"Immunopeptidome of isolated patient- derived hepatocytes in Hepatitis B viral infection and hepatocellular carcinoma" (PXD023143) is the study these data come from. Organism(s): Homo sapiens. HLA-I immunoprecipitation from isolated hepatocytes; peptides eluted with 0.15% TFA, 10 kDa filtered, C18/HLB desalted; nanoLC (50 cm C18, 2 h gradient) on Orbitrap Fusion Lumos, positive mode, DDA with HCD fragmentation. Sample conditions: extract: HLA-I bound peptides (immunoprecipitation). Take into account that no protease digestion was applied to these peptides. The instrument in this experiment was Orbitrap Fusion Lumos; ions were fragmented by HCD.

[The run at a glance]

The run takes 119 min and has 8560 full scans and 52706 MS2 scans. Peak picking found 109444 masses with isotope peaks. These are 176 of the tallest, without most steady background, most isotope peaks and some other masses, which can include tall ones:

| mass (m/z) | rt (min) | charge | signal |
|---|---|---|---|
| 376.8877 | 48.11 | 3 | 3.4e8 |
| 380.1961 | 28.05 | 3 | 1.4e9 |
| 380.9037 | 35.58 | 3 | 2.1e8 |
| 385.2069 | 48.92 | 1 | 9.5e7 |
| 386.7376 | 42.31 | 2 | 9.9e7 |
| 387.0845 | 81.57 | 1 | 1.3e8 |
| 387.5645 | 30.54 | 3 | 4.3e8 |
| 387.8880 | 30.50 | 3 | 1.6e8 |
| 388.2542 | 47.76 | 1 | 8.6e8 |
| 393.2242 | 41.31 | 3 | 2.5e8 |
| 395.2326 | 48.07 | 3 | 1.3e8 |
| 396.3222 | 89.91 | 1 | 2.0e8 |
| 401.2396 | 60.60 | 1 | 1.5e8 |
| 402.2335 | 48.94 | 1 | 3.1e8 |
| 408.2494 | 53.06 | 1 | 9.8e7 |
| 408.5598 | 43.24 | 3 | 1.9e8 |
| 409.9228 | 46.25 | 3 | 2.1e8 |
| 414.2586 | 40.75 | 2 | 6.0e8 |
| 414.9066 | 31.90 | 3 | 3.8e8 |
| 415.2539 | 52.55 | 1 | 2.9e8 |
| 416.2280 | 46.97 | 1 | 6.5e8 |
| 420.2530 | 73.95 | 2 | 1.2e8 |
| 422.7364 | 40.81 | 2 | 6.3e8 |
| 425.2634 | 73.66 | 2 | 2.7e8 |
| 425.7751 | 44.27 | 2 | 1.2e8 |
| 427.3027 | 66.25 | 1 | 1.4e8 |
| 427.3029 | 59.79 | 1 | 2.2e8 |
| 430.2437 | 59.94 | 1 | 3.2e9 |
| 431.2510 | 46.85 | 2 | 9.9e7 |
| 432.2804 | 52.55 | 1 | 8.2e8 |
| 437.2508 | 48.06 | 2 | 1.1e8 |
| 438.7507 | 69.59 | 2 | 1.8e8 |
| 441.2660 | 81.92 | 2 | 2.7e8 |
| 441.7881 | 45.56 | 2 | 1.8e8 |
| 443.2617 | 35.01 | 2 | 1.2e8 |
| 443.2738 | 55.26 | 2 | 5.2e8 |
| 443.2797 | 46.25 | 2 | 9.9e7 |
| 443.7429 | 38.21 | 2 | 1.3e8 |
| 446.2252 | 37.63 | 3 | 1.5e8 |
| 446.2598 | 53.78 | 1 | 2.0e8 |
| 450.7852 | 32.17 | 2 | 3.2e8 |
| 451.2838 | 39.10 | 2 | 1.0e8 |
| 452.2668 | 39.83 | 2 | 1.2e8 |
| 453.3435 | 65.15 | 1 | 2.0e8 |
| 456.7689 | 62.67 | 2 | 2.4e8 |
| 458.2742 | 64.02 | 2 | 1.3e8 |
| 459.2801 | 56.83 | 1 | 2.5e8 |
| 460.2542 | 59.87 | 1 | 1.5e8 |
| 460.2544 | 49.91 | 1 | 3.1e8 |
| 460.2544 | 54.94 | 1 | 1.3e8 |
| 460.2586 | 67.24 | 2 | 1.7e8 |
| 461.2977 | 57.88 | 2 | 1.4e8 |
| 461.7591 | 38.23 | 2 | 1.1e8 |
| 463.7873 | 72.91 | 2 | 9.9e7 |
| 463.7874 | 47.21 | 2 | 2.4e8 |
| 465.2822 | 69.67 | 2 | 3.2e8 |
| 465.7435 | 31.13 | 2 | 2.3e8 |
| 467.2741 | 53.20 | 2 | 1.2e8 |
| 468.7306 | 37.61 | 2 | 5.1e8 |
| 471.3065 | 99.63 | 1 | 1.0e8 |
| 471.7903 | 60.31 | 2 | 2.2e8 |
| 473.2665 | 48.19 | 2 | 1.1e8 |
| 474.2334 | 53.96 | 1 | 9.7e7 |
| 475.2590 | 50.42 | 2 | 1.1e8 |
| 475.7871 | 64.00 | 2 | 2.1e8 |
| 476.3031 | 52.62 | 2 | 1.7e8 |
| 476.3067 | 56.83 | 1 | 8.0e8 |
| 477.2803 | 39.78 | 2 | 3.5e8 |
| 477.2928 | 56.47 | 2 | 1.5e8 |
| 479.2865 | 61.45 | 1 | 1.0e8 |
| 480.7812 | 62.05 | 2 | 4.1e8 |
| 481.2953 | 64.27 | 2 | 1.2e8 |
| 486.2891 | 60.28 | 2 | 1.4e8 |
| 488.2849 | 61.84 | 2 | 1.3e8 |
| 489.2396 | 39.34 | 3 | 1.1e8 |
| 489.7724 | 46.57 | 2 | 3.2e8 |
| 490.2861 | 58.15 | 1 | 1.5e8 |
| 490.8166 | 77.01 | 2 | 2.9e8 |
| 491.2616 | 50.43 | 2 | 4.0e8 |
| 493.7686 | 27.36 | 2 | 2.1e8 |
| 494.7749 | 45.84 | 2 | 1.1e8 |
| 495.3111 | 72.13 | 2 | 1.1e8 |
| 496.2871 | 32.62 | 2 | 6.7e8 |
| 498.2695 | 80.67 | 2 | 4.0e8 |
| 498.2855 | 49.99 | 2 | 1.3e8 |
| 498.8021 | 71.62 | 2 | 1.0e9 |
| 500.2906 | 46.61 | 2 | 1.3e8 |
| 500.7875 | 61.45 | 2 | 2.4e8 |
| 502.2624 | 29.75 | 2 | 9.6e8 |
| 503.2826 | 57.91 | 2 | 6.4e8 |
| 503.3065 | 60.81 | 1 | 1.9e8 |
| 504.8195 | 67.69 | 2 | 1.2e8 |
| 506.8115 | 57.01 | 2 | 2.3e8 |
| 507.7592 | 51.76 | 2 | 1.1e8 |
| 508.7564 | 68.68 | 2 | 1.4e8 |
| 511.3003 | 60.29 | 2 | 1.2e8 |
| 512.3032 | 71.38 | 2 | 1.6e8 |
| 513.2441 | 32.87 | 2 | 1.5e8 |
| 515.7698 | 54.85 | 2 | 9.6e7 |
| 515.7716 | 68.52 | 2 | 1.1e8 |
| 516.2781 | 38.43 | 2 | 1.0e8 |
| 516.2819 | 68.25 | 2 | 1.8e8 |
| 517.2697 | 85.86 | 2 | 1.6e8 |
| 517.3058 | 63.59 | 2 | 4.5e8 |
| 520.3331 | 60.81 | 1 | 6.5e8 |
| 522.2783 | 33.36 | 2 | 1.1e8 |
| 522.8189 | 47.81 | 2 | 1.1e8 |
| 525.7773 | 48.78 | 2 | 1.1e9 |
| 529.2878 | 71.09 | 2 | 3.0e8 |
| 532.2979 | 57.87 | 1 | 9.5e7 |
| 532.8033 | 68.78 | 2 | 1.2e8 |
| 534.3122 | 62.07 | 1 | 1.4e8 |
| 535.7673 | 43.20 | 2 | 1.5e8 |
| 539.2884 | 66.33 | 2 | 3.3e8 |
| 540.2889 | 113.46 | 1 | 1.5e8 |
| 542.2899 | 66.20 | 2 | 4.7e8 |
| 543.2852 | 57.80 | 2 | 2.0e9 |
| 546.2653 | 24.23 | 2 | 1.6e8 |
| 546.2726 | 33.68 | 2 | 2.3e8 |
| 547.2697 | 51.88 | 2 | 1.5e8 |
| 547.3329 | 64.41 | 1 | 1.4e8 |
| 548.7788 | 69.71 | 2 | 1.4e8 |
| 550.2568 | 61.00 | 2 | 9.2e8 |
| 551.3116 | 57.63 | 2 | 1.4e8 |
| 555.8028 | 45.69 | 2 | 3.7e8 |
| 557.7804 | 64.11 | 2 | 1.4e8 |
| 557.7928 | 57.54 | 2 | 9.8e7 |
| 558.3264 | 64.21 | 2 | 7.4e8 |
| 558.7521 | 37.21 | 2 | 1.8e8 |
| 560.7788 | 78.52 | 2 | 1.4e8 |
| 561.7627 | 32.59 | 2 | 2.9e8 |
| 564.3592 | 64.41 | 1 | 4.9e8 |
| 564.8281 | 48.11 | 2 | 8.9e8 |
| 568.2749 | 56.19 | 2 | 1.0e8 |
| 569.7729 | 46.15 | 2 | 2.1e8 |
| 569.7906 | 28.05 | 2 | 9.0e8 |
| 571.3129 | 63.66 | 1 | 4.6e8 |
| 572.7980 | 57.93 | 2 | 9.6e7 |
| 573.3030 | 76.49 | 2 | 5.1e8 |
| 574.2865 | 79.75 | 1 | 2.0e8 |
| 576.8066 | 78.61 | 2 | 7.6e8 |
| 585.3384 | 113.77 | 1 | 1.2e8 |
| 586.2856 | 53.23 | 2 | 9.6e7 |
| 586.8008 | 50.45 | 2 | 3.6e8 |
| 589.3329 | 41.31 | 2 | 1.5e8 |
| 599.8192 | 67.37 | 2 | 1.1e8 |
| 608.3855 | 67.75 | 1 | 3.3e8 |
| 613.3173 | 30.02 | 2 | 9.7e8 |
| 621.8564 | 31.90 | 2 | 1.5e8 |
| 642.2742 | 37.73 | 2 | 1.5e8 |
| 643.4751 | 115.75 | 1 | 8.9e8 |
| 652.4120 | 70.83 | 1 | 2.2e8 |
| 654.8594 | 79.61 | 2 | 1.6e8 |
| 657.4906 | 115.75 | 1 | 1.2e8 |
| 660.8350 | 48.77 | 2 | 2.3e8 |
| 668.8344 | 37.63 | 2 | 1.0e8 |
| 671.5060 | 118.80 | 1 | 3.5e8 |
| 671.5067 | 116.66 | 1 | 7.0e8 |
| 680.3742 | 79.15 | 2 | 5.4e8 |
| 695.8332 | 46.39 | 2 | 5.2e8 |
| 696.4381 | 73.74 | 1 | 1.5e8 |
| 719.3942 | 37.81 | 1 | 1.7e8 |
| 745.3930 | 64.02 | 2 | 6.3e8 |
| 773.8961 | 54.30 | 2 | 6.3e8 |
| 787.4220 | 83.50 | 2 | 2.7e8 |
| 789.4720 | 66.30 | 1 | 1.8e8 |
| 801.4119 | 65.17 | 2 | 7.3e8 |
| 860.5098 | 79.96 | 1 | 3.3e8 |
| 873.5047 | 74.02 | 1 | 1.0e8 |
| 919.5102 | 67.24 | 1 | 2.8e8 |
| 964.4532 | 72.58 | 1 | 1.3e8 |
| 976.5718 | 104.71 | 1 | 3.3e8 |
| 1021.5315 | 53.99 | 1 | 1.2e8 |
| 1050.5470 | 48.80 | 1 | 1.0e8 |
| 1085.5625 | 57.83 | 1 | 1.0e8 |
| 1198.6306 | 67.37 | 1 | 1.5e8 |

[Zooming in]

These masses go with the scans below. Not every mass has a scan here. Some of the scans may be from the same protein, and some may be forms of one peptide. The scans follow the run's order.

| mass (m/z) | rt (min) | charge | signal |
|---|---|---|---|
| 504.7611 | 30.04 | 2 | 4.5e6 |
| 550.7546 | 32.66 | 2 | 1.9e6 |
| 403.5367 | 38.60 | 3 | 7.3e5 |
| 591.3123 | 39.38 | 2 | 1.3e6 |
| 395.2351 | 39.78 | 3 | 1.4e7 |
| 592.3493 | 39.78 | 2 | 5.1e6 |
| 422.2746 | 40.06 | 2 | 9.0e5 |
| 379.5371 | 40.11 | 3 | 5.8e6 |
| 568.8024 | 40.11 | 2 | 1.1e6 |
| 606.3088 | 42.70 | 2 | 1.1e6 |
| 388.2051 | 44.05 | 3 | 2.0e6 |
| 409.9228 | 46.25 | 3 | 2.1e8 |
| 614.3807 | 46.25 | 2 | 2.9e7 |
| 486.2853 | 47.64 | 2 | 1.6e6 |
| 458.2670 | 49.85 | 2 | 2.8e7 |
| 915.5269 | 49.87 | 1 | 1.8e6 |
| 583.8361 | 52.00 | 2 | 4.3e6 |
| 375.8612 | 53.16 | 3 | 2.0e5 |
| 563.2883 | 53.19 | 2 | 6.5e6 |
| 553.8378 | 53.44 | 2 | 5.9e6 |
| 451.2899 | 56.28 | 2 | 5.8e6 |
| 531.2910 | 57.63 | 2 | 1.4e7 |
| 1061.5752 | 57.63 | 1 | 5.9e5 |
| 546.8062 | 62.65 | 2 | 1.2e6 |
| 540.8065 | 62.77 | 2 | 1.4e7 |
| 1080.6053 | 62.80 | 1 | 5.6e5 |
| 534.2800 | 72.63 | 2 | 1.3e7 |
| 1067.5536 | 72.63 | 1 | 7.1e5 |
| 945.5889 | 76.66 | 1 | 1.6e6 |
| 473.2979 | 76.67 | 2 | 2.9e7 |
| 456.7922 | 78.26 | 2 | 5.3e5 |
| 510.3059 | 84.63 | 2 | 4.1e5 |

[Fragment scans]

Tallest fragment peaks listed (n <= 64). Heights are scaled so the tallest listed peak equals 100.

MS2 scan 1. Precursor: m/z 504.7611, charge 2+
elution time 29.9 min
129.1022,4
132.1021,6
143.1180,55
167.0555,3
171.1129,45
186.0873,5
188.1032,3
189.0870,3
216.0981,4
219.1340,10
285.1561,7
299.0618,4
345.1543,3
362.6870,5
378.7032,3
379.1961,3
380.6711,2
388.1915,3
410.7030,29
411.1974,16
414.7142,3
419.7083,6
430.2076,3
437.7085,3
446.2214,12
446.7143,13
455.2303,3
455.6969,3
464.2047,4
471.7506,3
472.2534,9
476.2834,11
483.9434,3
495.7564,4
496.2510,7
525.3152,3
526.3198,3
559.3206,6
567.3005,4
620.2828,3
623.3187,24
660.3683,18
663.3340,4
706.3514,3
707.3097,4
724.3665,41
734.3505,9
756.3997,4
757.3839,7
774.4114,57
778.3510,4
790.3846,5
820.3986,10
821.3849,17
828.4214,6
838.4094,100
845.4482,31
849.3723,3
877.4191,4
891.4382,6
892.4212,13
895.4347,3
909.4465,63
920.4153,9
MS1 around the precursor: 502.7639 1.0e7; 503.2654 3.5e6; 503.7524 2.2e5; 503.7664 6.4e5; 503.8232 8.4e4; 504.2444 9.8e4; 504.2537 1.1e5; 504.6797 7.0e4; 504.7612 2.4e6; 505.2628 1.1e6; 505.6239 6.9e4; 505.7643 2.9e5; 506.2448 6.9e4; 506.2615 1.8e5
Putative peptide: VANTM[+15.9949]RTSL
Estimated confidence: 99%
Not ruled out: n/a
From: T-complex protein 1 subunit epsilon (CCT5, P48643)
What each peak is:
132.1021: y1
143.1180: a2
171.1129: b2
186.0873: internal-AN
188.1032: internal-NT-CO
189.0870: internal-TS
216.0981: internal-NT
219.1340: y2
285.1561: b3
362.6870: y6++
410.7030: y7-H2O++
411.1974: y7-NH3++
419.7083: y7++
430.2076: b8-H2O++
446.2214: y8-H2O++
446.7143: y8-NH3++
455.2303: y8++
476.2834: y4
495.7564: precursor-H2O++
496.2510: precursor-NH3++
559.3206: y5-CH4SO
623.3187: y5
660.3683: y6-CH4SO
706.3514: y6-H2O
724.3665: y6
774.4114: y7-CH4SO
790.3846: b7
820.3986: y7-H2O
821.3849: y7-NH3
838.4094: y7
845.4482: y8-CH4SO
877.4191: b8
891.4382: y8-H2O
892.4212: y8-NH3
909.4465: y8

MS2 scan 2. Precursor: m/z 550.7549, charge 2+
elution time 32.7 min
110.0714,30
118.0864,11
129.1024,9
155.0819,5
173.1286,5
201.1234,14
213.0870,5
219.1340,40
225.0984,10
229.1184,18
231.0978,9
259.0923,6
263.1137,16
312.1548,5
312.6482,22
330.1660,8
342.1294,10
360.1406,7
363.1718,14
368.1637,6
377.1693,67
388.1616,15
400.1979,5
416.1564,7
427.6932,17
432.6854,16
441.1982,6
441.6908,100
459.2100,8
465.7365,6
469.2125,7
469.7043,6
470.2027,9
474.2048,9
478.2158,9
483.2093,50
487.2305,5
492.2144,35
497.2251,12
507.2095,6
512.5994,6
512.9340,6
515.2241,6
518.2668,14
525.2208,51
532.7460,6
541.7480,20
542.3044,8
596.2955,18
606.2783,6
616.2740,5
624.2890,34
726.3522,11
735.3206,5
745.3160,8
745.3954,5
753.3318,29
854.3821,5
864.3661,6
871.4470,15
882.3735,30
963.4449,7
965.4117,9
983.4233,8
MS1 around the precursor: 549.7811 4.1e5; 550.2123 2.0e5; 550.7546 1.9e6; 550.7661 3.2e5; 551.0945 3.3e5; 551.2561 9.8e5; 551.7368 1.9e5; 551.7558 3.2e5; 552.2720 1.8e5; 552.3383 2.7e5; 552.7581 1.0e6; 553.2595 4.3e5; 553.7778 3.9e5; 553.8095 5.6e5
Putative peptide: HSYHVEETV
Estimated confidence: 99%
Not ruled out: n/a
From: Aspartyl/asparaginyl beta-hydroxylase (ASPH, Q12797)
What each peak is:
110.0714: immonium H
118.0864: y1
201.1234: y2-H2O
213.0870: internal-ET-H2O
219.1340: y2
225.0984: b2
229.1184: internal-VE
231.0978: internal-ET
259.0923: internal-EE
263.1137: b4++
312.6482: b5++
330.1660: y3-H2O
342.1294: internal-EET-H2O
360.1406: internal-EET
368.1637: b6-H2O++
377.1693: b6++
388.1616: b3
400.1979: internal-YHV
432.6854: b7-H2O++
441.6908: b7++
459.2100: y4-H2O
483.2093: b8-H2O++
487.2305: internal-SYHV
492.2144: b8++
497.2251: a4
507.2095: b4-H2O
525.2208: b4
541.7480: precursor-H2O++
596.2955: a5
606.2783: b5-H2O
624.2890: b5
735.3206: b6-H2O
753.3318: b6
854.3821: a7
864.3661: b7-H2O
882.3735: b7
963.4449: y8
965.4117: b8-H2O
983.4233: b8

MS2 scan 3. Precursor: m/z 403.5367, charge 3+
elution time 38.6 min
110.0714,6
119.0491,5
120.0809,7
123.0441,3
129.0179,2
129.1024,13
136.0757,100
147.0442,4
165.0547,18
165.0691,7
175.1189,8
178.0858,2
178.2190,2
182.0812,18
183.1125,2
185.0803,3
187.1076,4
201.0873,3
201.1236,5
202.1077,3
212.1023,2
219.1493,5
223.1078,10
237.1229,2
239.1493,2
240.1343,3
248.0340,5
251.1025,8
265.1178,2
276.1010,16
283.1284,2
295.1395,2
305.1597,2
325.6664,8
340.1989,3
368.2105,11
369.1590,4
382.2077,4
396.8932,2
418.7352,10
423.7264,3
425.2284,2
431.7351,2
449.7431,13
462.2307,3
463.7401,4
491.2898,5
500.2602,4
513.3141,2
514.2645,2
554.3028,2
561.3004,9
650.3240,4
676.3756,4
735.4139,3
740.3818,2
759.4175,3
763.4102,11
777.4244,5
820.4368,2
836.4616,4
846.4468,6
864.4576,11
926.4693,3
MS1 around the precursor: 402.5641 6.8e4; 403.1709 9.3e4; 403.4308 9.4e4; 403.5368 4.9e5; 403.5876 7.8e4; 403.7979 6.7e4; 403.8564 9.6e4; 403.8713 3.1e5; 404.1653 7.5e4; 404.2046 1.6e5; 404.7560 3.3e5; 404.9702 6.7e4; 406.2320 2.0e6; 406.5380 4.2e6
Putative peptide: YSKDRIYTY
Estimated confidence: 99%
Not ruled out: n/a
From: Unconventional myosin-VI (MYO6, Q9UM54)
What each peak is:
136.0757: immonium Y
182.0812: y1
223.1078: a2
251.1025: b2
265.1178: y2-H2O
283.1284: y2
325.6664: b5++
382.2077: b6++
463.7401: b7++
513.3141: internal-KDRI
514.2645: b8++
650.3240: b5
735.4139: a6
763.4102: b6
926.4693: b7

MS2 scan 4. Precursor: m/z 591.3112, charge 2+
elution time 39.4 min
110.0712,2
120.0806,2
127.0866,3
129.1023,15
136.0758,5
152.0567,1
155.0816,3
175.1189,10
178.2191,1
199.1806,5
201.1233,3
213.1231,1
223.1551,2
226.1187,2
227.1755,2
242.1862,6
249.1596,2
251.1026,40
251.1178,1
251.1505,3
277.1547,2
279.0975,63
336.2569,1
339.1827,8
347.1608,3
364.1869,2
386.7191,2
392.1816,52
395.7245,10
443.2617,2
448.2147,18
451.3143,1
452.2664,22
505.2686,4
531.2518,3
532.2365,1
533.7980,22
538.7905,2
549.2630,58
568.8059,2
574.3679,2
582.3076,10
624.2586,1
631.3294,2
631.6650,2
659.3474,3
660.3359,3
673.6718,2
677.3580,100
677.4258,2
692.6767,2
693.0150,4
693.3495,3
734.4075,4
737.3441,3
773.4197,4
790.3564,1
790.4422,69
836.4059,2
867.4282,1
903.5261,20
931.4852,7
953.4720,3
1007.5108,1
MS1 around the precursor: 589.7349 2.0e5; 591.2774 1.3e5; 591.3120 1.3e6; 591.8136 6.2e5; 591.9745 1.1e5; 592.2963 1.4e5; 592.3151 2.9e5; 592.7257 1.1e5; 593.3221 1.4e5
Putative peptide: DYLIKTGSER
Estimated confidence: 50%
Not ruled out: DYLLKTGSER, probability 50%
From: Epsin-2 (EPN2, O95208) (or a close relative)
What each peak is (top candidate):
136.0758: immonium Y
175.1189: y1
199.1806: internal-LI-CO
227.1755: internal-LI
242.1862: internal-IK
249.1596: internal-YL-CO
251.1026: a2
277.1547: internal-YL
279.0975: b2
339.1827: y6++
364.1869: a3
386.7191: y7-H2O++
392.1816: b3
395.7245: y7++
443.2617: y8-H2O++
448.2147: y4
452.2664: y8++
505.2686: b4
531.2518: y5-H2O
532.2365: y5-NH3
533.7980: y9++
549.2630: y5
582.3076: precursor-H2O++
659.3474: y6-H2O
660.3359: y6-NH3
677.3580: y6
734.4075: b6
773.4197: b7-H2O
790.4422: y7
903.5261: y8
1007.5108: b9

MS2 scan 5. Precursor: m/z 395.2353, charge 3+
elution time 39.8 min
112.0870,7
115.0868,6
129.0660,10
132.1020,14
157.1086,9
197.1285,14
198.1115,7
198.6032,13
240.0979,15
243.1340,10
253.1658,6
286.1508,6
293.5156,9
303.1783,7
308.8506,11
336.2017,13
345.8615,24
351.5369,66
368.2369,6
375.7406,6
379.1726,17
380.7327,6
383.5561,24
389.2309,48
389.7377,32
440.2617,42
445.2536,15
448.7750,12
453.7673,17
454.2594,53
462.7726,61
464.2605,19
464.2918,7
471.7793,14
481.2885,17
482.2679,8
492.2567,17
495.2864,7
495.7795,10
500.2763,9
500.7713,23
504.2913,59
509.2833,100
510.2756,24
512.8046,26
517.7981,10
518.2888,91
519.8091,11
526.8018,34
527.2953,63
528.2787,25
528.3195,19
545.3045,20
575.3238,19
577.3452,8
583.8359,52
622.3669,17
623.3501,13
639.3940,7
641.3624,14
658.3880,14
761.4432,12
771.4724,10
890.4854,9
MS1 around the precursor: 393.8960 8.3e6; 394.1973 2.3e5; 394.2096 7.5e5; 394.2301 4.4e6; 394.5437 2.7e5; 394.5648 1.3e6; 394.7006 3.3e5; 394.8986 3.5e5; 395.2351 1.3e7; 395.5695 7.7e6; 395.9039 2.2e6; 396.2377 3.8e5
Putative peptide: QQRLIREQI
Estimated confidence: 99%
Not ruled out: n/a
From: DnaJ homolog subfamily C member 17 (DNAJC17, Q9NVM6)
What each peak is:
112.0870: immonium R-NH3
132.1020: y1
198.1115: b3-H2O++
198.6032: b3-NH3++
240.0979: b2-NH3
243.1340: y2-NH3
286.1508: internal-RE
389.2309: precursor-H2O+++
389.7377: b6-NH3++
453.7673: b7-H2O++
454.2594: b7-NH3++
462.7726: b7++
464.2918: y7++
509.2833: b4-NH3
517.7981: b8-H2O++
518.2888: b8-NH3++
519.8091: y8-NH3++
526.8018: b8++
527.2953: y4-H2O
528.2787: y4-NH3
528.3195: y8++
545.3045: y4
622.3669: b5-NH3
639.3940: b5
641.3624: y5-NH3
658.3880: y5
771.4724: y6

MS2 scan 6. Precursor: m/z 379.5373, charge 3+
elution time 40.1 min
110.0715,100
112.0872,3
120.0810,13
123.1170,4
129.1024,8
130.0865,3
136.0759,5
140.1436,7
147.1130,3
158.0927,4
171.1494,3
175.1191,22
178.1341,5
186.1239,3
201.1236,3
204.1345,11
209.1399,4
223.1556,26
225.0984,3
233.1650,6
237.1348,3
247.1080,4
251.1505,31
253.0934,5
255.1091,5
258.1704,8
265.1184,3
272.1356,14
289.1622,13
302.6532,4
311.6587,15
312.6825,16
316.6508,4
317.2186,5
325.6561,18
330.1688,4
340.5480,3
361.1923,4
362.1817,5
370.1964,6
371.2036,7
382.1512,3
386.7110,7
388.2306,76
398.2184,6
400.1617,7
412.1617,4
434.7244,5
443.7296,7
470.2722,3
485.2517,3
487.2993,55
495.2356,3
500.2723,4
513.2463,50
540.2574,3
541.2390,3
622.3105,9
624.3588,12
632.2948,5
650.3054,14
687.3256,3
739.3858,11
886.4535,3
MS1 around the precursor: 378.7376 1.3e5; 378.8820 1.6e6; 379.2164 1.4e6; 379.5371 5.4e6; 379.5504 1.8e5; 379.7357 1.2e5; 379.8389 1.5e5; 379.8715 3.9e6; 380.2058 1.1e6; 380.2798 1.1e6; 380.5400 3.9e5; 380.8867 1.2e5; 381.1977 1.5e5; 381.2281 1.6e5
Putative peptide: HLFDHVVNR
Estimated confidence: 99%
Not ruled out: n/a
From: Unconventional myosin-VI (MYO6, Q9UM54)
What each peak is:
110.0715: immonium H
112.0872: immonium R-NH3
120.0810: immonium F
158.0927: y1-NH3
175.1191: y1
209.1399: internal-HV-CO
223.1556: a2
225.0984: internal-DH-CO
237.1348: internal-HV
251.1505: b2
253.0934: internal-DH
272.1356: y2-NH3
289.1622: y2
312.6825: y5++
316.6508: b5-H2O++
325.6561: b5++
361.1923: y6-H2O++
370.1964: y6++
371.2036: y3-NH3
388.2306: y3
398.2184: b3
400.1617: internal-FDH
434.7244: y7-H2O++
443.7296: y7++
470.2722: y4-NH3
485.2517: a4
487.2993: y4
495.2356: b4-H2O
500.2723: y8++
513.2463: b4
622.3105: a5
624.3588: y5
632.2948: b5-H2O
650.3054: b5
739.3858: y6
886.4535: y7

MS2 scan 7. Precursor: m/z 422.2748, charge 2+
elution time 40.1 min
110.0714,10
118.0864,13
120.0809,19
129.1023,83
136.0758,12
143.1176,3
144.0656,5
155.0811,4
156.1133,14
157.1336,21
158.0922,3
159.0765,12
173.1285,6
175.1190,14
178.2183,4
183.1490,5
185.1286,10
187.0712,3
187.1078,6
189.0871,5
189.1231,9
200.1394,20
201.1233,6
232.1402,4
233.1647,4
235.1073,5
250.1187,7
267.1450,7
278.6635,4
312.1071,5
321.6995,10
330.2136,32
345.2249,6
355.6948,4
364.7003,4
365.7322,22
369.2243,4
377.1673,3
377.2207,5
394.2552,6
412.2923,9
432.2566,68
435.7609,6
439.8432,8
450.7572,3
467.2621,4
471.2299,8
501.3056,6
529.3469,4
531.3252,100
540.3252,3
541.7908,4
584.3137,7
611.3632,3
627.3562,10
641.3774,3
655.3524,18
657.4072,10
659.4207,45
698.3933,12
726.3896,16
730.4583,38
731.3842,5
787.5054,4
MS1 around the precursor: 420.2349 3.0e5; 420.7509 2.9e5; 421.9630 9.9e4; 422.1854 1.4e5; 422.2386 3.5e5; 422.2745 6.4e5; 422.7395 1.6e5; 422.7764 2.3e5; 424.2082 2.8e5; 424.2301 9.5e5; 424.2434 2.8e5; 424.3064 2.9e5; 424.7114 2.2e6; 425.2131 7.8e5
Putative peptide: IAKVSIGR
Estimated confidence: 99%
Not ruled out: n/a
From: Phospholipid phosphatase 3 (PLPP3, O14495)
What each peak is:
157.1336: a2
158.0922: y1-NH3
173.1285: internal-SI-CO
175.1190: y1
185.1286: b2
187.1078: internal-VS
200.1394: internal-AK
201.1233: internal-SI
232.1402: y2
321.6995: y6-NH3++
330.2136: y6++
345.2249: y3
365.7322: y7++
412.2923: b4
432.2566: y4
531.3252: y5
659.4207: y6
730.4583: y7

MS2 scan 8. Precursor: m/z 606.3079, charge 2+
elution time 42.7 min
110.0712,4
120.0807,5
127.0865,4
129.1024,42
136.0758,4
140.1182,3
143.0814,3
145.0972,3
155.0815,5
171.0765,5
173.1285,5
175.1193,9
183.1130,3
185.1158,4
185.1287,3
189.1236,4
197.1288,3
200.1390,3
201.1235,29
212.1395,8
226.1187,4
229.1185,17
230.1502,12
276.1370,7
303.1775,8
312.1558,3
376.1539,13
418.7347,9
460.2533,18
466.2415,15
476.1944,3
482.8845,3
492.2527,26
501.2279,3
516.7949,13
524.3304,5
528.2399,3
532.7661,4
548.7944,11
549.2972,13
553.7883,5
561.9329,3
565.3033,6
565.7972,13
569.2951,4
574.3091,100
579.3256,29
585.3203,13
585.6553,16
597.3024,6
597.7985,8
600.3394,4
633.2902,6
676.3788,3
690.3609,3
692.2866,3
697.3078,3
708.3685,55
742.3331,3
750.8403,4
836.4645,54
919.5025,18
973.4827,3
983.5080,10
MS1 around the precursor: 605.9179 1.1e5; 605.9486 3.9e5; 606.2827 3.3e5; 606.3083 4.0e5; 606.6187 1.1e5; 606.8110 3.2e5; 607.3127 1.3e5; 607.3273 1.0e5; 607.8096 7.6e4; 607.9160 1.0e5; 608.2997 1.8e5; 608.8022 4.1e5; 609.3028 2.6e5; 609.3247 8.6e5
Putative peptide: DLM[+15.9949]KELYQR
Estimated confidence: 99%
Not ruled out: n/a
From: ADP-ribosylation factor-binding protein GGA1 (GGA1, Q9UJY5)
What each peak is:
136.0758: immonium Y
175.1193: y1
201.1235: a2
229.1185: b2
276.1370: internal-M[+15.9949]K
303.1775: y2
312.1558: b3-CH4SO
376.1539: b3
418.7347: y6++
460.2533: y7-CH4SO++
466.2415: y3
492.2527: y7++
516.7949: y8-CH4SO++
548.7944: y8++
549.2972: y8++ isotope
569.2951: b5-CH4SO
574.3091: precursor-CH4SO++
579.3256: y4
597.3024: precursor-H2O++
597.7985: precursor-NH3++
633.2902: b5
690.3609: y5-H2O
708.3685: y5
836.4645: y6
919.5025: y7-CH4SO
983.5080: y7

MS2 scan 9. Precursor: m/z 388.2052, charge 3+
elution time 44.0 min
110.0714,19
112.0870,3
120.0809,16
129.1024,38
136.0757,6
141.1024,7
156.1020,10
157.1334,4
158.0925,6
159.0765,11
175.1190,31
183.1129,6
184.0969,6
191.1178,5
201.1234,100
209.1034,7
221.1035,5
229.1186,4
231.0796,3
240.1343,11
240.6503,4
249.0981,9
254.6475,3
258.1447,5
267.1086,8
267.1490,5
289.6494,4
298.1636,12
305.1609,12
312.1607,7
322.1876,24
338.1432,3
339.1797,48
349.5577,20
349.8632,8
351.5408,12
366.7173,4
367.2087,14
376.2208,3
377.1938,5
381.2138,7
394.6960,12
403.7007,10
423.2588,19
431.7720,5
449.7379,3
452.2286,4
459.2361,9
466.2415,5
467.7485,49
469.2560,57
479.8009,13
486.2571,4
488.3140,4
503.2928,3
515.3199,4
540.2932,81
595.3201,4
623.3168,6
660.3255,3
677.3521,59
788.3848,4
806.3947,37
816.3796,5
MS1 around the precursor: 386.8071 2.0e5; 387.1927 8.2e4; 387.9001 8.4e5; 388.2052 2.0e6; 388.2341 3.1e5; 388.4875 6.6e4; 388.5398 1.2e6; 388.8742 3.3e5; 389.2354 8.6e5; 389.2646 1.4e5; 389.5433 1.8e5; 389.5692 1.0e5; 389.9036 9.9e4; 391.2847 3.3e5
Putative peptide: DIKEHAFFR
Estimated confidence: 99%
Not ruled out: n/a
From: Protein kinase C beta type (PRKCB, P05771)
What each peak is:
110.0714: immonium H
112.0870: immonium R-NH3
120.0809: immonium F
158.0925: y1-NH3
175.1190: y1
201.1234: a2
209.1034: internal-HA
229.1186: b2
240.1343: internal-KE-H2O
249.0981: internal-EH-H2O
258.1447: internal-KE
267.1086: internal-EH
305.1609: y2-NH3
312.1607: b5++
322.1876: y2
338.1432: internal-EHA
339.1797: y5++
349.8632: y8+++
394.6960: y6-H2O++
403.7007: y6++
452.2286: y3-NH3
459.2361: y7-NH3++
466.2415: internal-KEHA
467.7485: y7++
469.2560: y3
486.2571: b4
540.2932: y4
595.3201: a5
623.3168: b5
660.3255: y5-NH3
677.3521: y5
788.3848: y6-H2O
806.3947: y6

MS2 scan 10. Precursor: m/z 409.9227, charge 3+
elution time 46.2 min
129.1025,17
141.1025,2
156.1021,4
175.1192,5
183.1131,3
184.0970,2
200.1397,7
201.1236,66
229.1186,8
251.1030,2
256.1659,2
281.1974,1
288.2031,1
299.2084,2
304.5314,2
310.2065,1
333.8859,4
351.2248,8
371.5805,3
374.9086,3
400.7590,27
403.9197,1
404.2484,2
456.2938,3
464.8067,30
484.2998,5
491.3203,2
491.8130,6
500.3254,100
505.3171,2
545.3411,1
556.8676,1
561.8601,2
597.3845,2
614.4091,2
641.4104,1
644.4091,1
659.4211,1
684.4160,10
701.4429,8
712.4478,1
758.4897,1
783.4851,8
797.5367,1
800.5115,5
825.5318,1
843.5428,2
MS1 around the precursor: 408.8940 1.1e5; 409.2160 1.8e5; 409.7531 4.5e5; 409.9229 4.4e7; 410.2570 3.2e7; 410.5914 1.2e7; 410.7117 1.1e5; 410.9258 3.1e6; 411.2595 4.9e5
Putative peptide: DIAKVSIGRLR
Estimated confidence: 99%
Not ruled out: n/a
From: Phospholipid phosphatase 3 (PLPP3, O14495)
What each peak is:
175.1192: y1
200.1397: internal-AK
201.1236: a2
229.1186: b2
288.2031: y2
299.2084: internal-AKV
310.2065: y8+++
333.8859: y9+++
351.2248: y6++
371.5805: y10+++
400.7590: y7++
403.9197: precursor-H2O+++
404.2484: precursor-NH3+++
456.2938: y8-NH3++
464.8067: y8++
484.2998: y4-NH3
491.3203: y9-H2O++
491.8130: y9-NH3++
500.3254: y9++
556.8676: y10++
597.3845: y5-NH3
614.4091: y5
684.4160: y6-NH3
701.4429: y6
783.4851: y7-NH3
800.5115: y7

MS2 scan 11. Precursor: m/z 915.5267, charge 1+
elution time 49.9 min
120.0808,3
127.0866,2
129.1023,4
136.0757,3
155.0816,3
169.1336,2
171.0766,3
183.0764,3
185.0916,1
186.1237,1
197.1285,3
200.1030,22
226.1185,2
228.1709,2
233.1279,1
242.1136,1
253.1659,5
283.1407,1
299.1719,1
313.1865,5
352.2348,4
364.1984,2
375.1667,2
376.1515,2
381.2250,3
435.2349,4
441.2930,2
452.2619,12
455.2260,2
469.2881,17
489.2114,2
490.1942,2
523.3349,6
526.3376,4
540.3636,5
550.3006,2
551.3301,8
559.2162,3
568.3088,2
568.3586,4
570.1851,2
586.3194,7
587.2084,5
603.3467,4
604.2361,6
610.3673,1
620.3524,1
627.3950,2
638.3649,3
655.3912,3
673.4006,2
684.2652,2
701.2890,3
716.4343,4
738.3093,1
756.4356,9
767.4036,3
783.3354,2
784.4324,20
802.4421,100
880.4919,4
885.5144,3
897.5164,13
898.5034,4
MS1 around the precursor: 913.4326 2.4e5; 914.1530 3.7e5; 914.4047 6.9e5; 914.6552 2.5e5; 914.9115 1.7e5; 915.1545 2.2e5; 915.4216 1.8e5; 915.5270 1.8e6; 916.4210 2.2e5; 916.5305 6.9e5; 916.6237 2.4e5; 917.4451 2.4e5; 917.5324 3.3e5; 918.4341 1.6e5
Putative peptide: AQLRVSEI
Estimated confidence: 99%
Not ruled out: n/a
From: Rho GTPase-activating protein 4 (ARHGAP4, P98171)
What each peak is:
200.1030: b2
313.1865: b3
441.2930: a4
452.2619: b4-NH3
469.2881: b4
540.3636: a5
551.3301: b5-NH3
568.3586: b5
586.3194: y5-NH3
603.3467: y5
627.3950: a6
638.3649: b6-NH3
655.3912: b6
716.4343: y6
756.4356: a7
767.4036: b7-NH3
784.4324: b7
897.5164: precursor-H2O
898.5034: precursor-NH3

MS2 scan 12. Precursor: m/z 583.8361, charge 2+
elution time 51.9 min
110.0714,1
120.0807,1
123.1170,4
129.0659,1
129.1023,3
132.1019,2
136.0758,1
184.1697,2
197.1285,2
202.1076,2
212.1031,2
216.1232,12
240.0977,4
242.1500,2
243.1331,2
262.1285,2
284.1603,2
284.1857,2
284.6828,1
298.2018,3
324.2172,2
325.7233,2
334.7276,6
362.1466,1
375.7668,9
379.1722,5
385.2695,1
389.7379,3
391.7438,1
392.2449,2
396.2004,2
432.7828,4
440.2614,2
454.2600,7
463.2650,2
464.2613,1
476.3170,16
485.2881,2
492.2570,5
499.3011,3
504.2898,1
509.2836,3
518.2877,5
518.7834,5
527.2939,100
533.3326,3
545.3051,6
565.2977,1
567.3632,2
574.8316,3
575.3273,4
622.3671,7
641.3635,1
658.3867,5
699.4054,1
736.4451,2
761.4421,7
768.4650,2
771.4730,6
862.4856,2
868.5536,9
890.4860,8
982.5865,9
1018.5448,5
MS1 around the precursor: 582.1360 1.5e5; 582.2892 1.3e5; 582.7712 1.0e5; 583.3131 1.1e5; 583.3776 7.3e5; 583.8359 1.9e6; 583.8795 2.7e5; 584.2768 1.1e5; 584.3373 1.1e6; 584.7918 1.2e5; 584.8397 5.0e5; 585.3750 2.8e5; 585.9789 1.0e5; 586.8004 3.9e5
Compared with scan 5, this peptide measures about 17.03 Da lighter. Recurring here: scan 5's y1, y4, y5 and y6. Shifted by that mass, divided by the ion's charge: that scan's b5 to 622.3671, b7++ to 454.2600, b8++ to 518.2877.
Putative peptide: [-17.0265]-QQRLIREQI
Estimated confidence: 99%
Not ruled out: n/a
From: DnaJ homolog subfamily C member 17 (DNAJC17, Q9NVM6)
What each peak is:
132.1019: y1
212.1031: a2
240.0977: b2
242.1500: y2-H2O
243.1331: y2-NH3
379.1722: b3-NH3
389.7379: b6++
396.2004: b3
454.2600: b7++
492.2570: b4-NH3
509.2836: b4
518.2877: b8++
527.2939: y4-H2O
545.3051: y4
574.8316: precursor-H2O++
575.3273: precursor-NH3++
622.3671: b5
641.3635: y5-NH3
658.3867: y5
761.4421: b6-NH3
771.4730: y6
890.4860: b7-NH3
1018.5448: b8-NH3

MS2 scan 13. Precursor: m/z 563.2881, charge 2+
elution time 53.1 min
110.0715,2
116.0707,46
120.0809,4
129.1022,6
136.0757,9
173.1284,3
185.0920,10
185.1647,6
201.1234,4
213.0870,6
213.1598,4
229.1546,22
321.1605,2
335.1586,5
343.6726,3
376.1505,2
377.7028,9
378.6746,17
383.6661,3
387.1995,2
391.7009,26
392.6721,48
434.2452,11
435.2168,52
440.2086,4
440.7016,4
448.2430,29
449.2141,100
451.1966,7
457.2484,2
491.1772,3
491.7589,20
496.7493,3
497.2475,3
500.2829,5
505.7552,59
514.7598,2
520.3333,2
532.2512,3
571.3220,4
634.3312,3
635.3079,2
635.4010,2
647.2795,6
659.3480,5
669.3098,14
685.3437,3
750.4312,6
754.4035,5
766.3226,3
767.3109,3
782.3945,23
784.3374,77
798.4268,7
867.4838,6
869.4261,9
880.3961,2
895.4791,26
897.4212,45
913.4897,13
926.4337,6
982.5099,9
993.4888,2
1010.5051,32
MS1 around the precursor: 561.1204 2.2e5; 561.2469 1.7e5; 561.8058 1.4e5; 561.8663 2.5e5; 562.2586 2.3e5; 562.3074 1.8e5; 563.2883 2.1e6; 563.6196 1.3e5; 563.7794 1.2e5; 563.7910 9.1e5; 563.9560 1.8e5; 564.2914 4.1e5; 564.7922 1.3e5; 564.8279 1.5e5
Putative peptide: DPYDRHLLP
Estimated confidence: 99%
Not ruled out: n/a
From: RNA-binding protein 4B (RBM4B, Q9BQ04) (or a close relative)
What each peak is:
110.0715: immonium H
116.0707: y1
136.0757: immonium Y
185.0920: a2
213.0870: b2
229.1546: y2
376.1505: b3
383.6661: b6-H2O++
392.6721: b6++
440.2086: b7-H2O++
440.7016: b7-NH3++
448.2430: y7-H2O++
449.2141: b7++
457.2484: y7++
491.1772: b4
496.7493: b8-H2O++
497.2475: b8-NH3++
505.7552: b8++
520.3333: internal-RHLL
532.2512: internal-PYDR
635.4010: y5
647.2795: b5
669.3098: internal-PYDRH
750.4312: y6
766.3226: b6-H2O
767.3109: b6-NH3
782.3945: internal-PYDRHL
784.3374: b6
869.4261: a7
880.3961: b7-NH3
895.4791: y7-H2O
897.4212: b7
913.4897: y7
982.5099: a8
1010.5051: b8

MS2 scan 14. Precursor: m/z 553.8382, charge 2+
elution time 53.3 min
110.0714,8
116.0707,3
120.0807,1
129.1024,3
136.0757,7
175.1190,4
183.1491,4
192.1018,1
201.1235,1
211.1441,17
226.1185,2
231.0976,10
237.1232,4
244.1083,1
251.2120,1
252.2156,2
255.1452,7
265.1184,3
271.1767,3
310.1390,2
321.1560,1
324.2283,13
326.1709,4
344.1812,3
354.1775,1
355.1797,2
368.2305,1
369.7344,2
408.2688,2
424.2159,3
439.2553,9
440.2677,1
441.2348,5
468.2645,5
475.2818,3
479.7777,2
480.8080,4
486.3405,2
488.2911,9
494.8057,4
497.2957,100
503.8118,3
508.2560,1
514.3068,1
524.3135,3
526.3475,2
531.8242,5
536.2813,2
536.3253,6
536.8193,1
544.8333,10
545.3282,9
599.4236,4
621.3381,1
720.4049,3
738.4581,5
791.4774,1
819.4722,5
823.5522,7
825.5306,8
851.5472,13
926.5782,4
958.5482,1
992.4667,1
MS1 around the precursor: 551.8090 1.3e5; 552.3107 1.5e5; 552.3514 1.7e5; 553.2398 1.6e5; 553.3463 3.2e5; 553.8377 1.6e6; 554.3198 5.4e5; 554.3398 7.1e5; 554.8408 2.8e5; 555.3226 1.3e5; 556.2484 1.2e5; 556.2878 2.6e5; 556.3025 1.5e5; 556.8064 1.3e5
Putative peptide: YTSRIVVRL
Estimated confidence: 99%
Not ruled out: n/a
From: POZ-, AT hook-, and zinc finger-containing protein 1 (PATZ1, Q9HBE1)
What each peak is:
136.0757: immonium Y
237.1232: a2
265.1184: b2
271.1767: y2-NH3
479.7777: b8-NH3++
486.3405: y4
488.2911: b8++
508.2560: b4
544.8333: precursor-H2O++
545.3282: precursor-NH3++
599.4236: y5
621.3381: b5
720.4049: b6
791.4774: a7
819.4722: b7
825.5306: y7-NH3
926.5782: y8-NH3
958.5482: b8-NH3

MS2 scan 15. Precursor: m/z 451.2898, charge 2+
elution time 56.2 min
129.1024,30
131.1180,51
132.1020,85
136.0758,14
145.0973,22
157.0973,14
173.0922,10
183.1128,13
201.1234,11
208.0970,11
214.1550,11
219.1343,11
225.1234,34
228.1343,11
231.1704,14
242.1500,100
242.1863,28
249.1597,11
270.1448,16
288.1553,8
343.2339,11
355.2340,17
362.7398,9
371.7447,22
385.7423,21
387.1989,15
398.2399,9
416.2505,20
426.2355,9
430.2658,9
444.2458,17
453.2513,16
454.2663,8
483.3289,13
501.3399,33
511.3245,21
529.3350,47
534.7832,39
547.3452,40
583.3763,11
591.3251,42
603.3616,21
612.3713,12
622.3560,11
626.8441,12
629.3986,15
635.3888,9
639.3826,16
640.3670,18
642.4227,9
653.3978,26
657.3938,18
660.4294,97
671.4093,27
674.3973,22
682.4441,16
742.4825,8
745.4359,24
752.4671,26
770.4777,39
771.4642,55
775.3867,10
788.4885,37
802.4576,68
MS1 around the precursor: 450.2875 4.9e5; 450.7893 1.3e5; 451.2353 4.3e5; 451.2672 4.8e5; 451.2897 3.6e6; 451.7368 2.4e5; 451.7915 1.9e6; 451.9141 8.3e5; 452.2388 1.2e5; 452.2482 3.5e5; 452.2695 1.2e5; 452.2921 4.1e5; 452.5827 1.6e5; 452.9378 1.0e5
Putative peptide: IQLKTSVI
Estimated confidence: 99%
Not ruled out: n/a
From: Malignant T-cell-amplified sequence 1 (MCTS1, Q9ULC4) (or a close relative)
What each peak is:
132.1020: y1
214.1550: a2
225.1234: b2-NH3
231.1704: y2
242.1500: b2
242.1863: internal-LK
270.1448: internal-TSV-H2O
288.1553: internal-TSV
343.2339: internal-LKT
355.2340: b3
385.7423: b7++
416.2505: internal-KTSV
430.2658: internal-LKTS
483.3289: b4
529.3350: y5-H2O
547.3452: y5
642.4227: y6-H2O
653.3978: b6-H2O
660.4294: y6
671.4093: b6
742.4825: a7
752.4671: b7-H2O
770.4777: b7
771.4642: y7-NH3
788.4885: y7

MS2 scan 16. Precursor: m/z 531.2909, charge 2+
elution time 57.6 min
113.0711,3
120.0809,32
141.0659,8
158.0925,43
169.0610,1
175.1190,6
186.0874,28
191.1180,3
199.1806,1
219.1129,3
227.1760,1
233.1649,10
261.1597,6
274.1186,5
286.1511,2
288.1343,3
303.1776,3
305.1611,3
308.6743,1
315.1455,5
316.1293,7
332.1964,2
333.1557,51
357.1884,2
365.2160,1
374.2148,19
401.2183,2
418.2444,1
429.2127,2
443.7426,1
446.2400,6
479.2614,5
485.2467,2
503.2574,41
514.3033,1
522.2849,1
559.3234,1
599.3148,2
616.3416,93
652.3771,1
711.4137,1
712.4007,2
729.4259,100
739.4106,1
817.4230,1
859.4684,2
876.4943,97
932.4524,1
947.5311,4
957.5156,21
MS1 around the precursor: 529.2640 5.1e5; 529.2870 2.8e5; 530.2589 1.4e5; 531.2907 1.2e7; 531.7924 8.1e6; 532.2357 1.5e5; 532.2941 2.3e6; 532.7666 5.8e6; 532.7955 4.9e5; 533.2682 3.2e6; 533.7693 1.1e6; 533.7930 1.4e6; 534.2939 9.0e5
Putative peptide: NAFLLEAQR
Estimated confidence: 99%
Not ruled out: n/a
From: Urocanate hydratase (UROC1, Q96N76)
What each peak is:
120.0809: immonium F
158.0925: a2
169.0610: b2-NH3
175.1190: y1
186.0874: b2
191.1180: internal-AF-CO
199.1806: internal-LL-CO
219.1129: internal-AF
227.1760: internal-LL
233.1649: internal-FL-CO
261.1597: internal-FL
286.1511: y2-NH3
303.1776: y2
305.1611: a3
308.6743: y5++
315.1455: b3-H2O
316.1293: b3-NH3
332.1964: internal-AFL
333.1557: b3
357.1884: y3-NH3
365.2160: y6++
374.2148: y3
418.2444: a4
429.2127: b4-NH3
446.2400: b4
485.2467: y4-H2O
503.2574: y4
522.2849: precursor-H2O++
559.3234: b5
599.3148: y5-NH3
616.3416: y5
711.4137: y6-H2O
712.4007: y6-NH3
729.4259: y6
859.4684: y7-NH3
876.4943: y7
947.5311: y8

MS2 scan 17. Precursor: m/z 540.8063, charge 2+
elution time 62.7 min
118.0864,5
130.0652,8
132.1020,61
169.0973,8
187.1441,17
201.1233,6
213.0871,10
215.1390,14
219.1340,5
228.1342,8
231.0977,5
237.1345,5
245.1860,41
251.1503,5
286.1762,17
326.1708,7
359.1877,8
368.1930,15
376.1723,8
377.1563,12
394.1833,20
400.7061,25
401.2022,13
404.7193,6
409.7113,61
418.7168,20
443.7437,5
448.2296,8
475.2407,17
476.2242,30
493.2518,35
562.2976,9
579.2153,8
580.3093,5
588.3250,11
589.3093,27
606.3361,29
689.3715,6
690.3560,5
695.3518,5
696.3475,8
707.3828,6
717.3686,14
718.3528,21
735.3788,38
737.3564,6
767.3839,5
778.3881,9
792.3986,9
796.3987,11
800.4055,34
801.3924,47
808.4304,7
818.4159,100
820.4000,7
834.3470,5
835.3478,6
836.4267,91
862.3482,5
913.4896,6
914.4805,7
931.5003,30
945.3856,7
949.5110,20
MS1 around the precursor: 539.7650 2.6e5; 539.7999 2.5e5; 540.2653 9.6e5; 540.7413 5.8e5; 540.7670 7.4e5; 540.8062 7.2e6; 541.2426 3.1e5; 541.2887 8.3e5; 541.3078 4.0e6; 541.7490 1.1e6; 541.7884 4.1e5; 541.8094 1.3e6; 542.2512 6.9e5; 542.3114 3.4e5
Putative peptide: QQHVIETLI
Estimated confidence: 99%
Not ruled out: n/a
From: T-complex protein 1 subunit epsilon (CCT5, P48643)
What each peak is:
132.1020: y1
187.1441: internal-TL-CO
213.0871: internal-ET-H2O
215.1390: internal-TL
231.0977: internal-ET
237.1345: internal-HV
245.1860: y2
359.1877: b6-H2O++
368.1930: b6++
376.1723: b3-H2O
377.1563: b3-NH3
394.1833: b3
409.7113: b7-H2O++
418.7168: b7++
475.2407: b4-H2O
476.2242: b4-NH3
493.2518: b4
588.3250: b5-H2O
589.3093: b5-NH3
606.3361: b5
707.3828: a6
717.3686: b6-H2O
718.3528: b6-NH3
735.3788: b6
808.4304: a7
818.4159: b7-H2O
836.4267: b7
931.5003: b8-H2O
949.5110: b8

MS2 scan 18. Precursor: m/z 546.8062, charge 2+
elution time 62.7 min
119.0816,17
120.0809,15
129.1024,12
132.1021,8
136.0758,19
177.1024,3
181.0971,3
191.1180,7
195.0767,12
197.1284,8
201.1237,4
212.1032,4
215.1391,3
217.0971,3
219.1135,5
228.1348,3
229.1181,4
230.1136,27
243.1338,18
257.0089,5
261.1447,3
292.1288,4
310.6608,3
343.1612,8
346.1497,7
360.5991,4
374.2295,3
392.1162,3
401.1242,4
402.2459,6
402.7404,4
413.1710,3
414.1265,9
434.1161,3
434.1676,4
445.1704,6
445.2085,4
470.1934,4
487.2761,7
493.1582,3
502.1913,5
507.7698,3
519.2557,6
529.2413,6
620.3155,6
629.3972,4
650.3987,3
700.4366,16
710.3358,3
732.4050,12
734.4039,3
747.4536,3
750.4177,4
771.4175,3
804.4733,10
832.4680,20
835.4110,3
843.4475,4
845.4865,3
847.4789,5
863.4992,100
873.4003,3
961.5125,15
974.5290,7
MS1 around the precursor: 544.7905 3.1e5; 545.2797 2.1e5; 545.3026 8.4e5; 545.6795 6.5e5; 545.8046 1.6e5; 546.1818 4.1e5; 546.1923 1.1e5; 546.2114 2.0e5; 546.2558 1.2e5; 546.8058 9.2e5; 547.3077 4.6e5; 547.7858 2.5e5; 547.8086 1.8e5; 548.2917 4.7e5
Putative peptide: TQYARLVEI
Estimated confidence: 99%
Not ruled out: n/a
From: Very long-chain specific acyl-CoA dehydrogenase, mitochondrial (ACADVL, P49748)
What each peak is:
132.1021: y1
136.0758: immonium Y
201.1237: internal-VE-CO
212.1032: b2-H2O
229.1181: internal-VE
230.1136: b2
243.1338: y2-H2O
261.1447: y2
292.1288: internal-QY
310.6608: b5++
487.2761: y8-H2O++
620.3155: b5
629.3972: y5
700.4366: y6
804.4733: a7
832.4680: b7
845.4865: y7-H2O
863.4992: y7
961.5125: b8
974.5290: y8-NH3

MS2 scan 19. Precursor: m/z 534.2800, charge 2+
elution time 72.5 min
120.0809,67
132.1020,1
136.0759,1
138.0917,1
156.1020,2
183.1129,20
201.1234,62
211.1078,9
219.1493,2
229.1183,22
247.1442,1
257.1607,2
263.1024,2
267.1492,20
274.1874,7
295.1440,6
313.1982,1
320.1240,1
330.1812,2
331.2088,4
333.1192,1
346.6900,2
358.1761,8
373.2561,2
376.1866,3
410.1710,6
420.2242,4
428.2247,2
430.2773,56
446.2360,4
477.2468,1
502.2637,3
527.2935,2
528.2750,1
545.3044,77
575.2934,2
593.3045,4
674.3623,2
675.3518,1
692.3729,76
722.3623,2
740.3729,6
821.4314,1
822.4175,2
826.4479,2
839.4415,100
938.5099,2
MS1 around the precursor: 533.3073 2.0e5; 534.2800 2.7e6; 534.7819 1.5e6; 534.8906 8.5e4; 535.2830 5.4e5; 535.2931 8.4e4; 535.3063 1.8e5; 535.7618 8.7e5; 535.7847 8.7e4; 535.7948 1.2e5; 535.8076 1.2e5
Putative peptide: EVFFDGVRV
Estimated confidence: 99%
Not ruled out: n/a
From: Very long-chain specific acyl-CoA dehydrogenase, mitochondrial (ACADVL, P49748)
What each peak is:
120.0809: immonium F
201.1234: a2
211.1078: b2-H2O
219.1493: internal-VF-CO
229.1183: b2
247.1442: internal-VF
257.1607: y2-NH3
263.1024: internal-FD
267.1492: internal-FF-CO
274.1874: y2
295.1440: internal-FF
313.1982: internal-GVR
320.1240: internal-FDG
346.6900: y6++
358.1761: b3-H2O
373.2561: y3
376.1866: b3
410.1710: internal-FFD
420.2242: y7++
428.2247: internal-DGVR
430.2773: y4
527.2935: y5-H2O
528.2750: y5-NH3
545.3044: y5
674.3623: y6-H2O
675.3518: y6-NH3
692.3729: y6
821.4314: y7-H2O
822.4175: y7-NH3
839.4415: y7
938.5099: y8

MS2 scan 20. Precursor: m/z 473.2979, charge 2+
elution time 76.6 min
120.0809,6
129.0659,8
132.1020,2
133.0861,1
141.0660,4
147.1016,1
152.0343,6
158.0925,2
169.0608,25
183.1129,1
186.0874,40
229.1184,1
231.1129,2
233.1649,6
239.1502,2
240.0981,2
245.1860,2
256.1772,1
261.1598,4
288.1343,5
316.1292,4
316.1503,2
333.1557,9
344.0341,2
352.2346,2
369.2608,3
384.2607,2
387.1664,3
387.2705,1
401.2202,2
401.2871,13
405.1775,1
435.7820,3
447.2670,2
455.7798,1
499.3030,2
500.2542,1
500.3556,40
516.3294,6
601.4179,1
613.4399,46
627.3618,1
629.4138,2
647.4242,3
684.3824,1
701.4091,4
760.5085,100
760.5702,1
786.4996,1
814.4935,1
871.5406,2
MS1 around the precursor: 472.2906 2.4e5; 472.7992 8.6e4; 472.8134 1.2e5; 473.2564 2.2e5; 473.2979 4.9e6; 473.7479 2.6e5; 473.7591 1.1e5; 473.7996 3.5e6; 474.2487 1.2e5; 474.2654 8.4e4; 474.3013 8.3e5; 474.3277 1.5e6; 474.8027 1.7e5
Putative peptide: GQFLVRII
Estimated confidence: 99%
Not ruled out: n/a
From: Guanylate cyclase soluble subunit beta-1 (GUCY1B1, Q02153)
What each peak is:
120.0809: immonium F
132.1020: y1
158.0925: a2
169.0608: b2-NH3
186.0874: b2
233.1649: internal-FL-CO
245.1860: y2
256.1772: internal-VR
261.1598: internal-FL
316.1292: b3-NH3
333.1557: b3
369.2608: internal-LVR
384.2607: y3-NH3
401.2871: y3
500.3556: y4
516.3294: internal-FLVR
613.4399: y5
684.3824: b6-NH3
701.4091: b6
760.5085: y6
786.4996: a7
814.4935: b7
871.5406: y7-NH3

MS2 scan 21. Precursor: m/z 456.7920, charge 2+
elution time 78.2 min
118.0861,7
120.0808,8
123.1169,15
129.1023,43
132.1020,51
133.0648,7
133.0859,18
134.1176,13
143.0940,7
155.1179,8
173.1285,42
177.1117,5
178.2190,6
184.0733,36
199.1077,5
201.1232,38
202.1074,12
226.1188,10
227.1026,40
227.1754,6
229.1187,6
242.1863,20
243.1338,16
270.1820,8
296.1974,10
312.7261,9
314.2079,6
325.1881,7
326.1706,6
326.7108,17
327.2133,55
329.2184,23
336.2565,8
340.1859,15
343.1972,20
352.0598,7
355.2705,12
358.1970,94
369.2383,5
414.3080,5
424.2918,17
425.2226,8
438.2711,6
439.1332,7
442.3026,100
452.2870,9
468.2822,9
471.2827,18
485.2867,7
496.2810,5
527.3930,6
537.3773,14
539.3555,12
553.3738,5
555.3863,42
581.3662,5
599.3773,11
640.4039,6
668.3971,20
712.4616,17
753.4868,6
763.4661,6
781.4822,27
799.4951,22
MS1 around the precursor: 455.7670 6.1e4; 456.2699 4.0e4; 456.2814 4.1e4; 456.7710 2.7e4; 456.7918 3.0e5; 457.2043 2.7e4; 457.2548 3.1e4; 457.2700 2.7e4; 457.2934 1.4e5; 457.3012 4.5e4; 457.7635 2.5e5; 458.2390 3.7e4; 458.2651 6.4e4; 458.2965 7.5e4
Putative peptide: LSLKIPEI
Estimated confidence: 99%
Not ruled out: n/a
From: Filamin-A (FLNA, P21333)
What each peak is:
132.1020: y1
173.1285: a2
199.1077: internal-PE-CO
201.1232: b2
227.1026: internal-PE
242.1863: internal-LK
243.1338: y2-H2O
296.1974: b3-H2O
314.2079: b3
329.2184: internal-SLK
340.1859: y3-H2O
355.2705: internal-LKI
358.1970: y3
414.3080: a4
424.2918: b4-H2O
442.3026: b4
468.2822: internal-KIPE
471.2827: y4
527.3930: a5
537.3773: b5-H2O
555.3863: b5
581.3662: y5-H2O
599.3773: y5
712.4616: y6
753.4868: a7
763.4661: b7-H2O
781.4822: b7
799.4951: y7

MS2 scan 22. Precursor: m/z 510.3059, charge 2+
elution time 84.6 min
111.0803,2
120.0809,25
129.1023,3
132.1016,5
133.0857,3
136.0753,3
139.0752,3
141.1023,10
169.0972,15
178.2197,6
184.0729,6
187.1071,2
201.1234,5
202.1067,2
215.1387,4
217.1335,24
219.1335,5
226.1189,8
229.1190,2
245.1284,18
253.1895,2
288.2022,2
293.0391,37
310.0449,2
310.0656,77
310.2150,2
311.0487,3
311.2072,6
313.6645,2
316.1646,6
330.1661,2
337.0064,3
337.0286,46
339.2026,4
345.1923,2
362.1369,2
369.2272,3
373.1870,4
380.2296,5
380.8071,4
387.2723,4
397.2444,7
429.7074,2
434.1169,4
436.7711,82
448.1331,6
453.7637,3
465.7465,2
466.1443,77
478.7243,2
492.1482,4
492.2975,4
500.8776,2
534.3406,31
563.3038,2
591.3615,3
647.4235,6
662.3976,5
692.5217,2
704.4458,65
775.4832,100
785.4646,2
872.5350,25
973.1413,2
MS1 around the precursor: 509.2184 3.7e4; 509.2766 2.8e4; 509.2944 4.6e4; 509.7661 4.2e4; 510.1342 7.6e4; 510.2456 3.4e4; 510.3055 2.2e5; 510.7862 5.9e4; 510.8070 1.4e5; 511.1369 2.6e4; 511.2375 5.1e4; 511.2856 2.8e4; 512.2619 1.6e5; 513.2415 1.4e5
Putative peptide: FPAGIFVRL
Estimated confidence: 99%
Not ruled out: n/a
From: Retinoic acid receptor responder protein 2 (RARRES2, Q99969)
What each peak is:
120.0809: immonium F
132.1016: y1
141.1023: internal-PA-CO
169.0972: internal-PA
217.1335: a2
226.1189: internal-PAG
245.1284: b2
288.2022: y2
316.1646: b3
339.2026: internal-PAGI
345.1923: a4
373.1870: b4
387.2723: y3
436.7711: y8++
534.3406: y4
647.4235: y5
704.4458: y6
775.4832: y7
872.5350: y8

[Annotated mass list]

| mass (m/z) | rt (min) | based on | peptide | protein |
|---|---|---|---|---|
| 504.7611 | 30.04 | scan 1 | VANTM[+15.9949]RTSL | CCT5 |
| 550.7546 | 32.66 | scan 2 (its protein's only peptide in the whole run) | HSYHVEETV | ASPH (rests on one peptide) |
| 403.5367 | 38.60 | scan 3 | YSKDRIYTY | MYO6 |
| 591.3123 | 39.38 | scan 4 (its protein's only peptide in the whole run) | DYLIKTGSER (I or L uncertain) | EPN2 (or a close relative) (rests on one peptide) |
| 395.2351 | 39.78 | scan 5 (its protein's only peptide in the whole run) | QQRLIREQI | DNAJC17 (rests on one peptide) |
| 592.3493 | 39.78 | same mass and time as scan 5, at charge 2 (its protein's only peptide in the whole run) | QQRLIREQI | DNAJC17 (rests on one peptide) |
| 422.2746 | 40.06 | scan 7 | IAKVSIGR | PLPP3 |
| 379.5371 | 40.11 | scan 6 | HLFDHVVNR | MYO6 |
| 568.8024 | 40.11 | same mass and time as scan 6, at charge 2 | HLFDHVVNR | MYO6 |
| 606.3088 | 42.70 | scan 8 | DLM[+15.9949]KELYQR | GGA1 |
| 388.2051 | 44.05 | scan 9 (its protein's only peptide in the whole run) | DIKEHAFFR | PRKCB (rests on one peptide) |
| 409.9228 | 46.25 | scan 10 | DIAKVSIGRLR | PLPP3 |
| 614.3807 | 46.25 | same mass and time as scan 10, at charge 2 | DIAKVSIGRLR | PLPP3 |
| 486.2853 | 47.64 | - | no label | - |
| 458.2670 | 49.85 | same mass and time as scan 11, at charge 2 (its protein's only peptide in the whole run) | AQLRVSEI | ARHGAP4 (rests on one peptide) |
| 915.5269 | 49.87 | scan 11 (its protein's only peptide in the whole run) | AQLRVSEI | ARHGAP4 (rests on one peptide) |
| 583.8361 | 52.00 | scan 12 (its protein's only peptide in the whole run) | [-17.0265]-QQRLIREQI | DNAJC17 (rests on one peptide) |
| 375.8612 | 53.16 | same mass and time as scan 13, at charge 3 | DPYDRHLLP | RBM4B (or a close relative) |
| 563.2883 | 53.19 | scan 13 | DPYDRHLLP | RBM4B (or a close relative) |
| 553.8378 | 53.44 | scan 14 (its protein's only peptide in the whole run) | YTSRIVVRL | PATZ1 (rests on one peptide) |
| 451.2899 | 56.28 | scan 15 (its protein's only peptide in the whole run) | IQLKTSVI | MCTS1 (or a close relative) (rests on one peptide) |
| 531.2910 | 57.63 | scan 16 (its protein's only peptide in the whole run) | NAFLLEAQR | UROC1 (rests on one peptide) |
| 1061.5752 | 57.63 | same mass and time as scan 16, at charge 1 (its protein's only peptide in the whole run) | NAFLLEAQR | UROC1 (rests on one peptide) |
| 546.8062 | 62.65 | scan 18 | TQYARLVEI | ACADVL |
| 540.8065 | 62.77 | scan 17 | QQHVIETLI | CCT5 |
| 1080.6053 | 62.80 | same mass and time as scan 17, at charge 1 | QQHVIETLI | CCT5 |
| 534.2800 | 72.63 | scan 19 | EVFFDGVRV | ACADVL |
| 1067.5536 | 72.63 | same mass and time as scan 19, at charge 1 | EVFFDGVRV | ACADVL |
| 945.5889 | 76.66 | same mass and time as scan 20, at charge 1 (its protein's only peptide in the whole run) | GQFLVRII | GUCY1B1 (rests on one peptide) |
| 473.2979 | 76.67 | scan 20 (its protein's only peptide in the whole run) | GQFLVRII | GUCY1B1 (rests on one peptide) |
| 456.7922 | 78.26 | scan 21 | LSLKIPEI | FLNA |
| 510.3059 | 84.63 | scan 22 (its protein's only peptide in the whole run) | FPAGIFVRL | RARRES2 (rests on one peptide) |

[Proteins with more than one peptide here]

- Scans 1 and 17: 2 peptides of T-complex protein 1 subunit epsilon (CCT5, P48643). These scans cover residues 44-52 and 503-511 of its 541 residues.
- Scans 3 and 6: 2 peptides of Unconventional myosin-VI (MYO6, Q9UM54). These scans cover residues 81-89 and 430-438 of its 1294 residues.
- Scans 7 and 10: 2 peptides of Phospholipid phosphatase 3 (PLPP3, O14495). These scans cover residues 145-155 of its 311 residues.
- Scans 18 and 19: 2 peptides of Very long-chain specific acyl-CoA dehydrogenase, mitochondrial (ACADVL, P49748). These scans cover residues 158-166 and 309-317 of its 655 residues.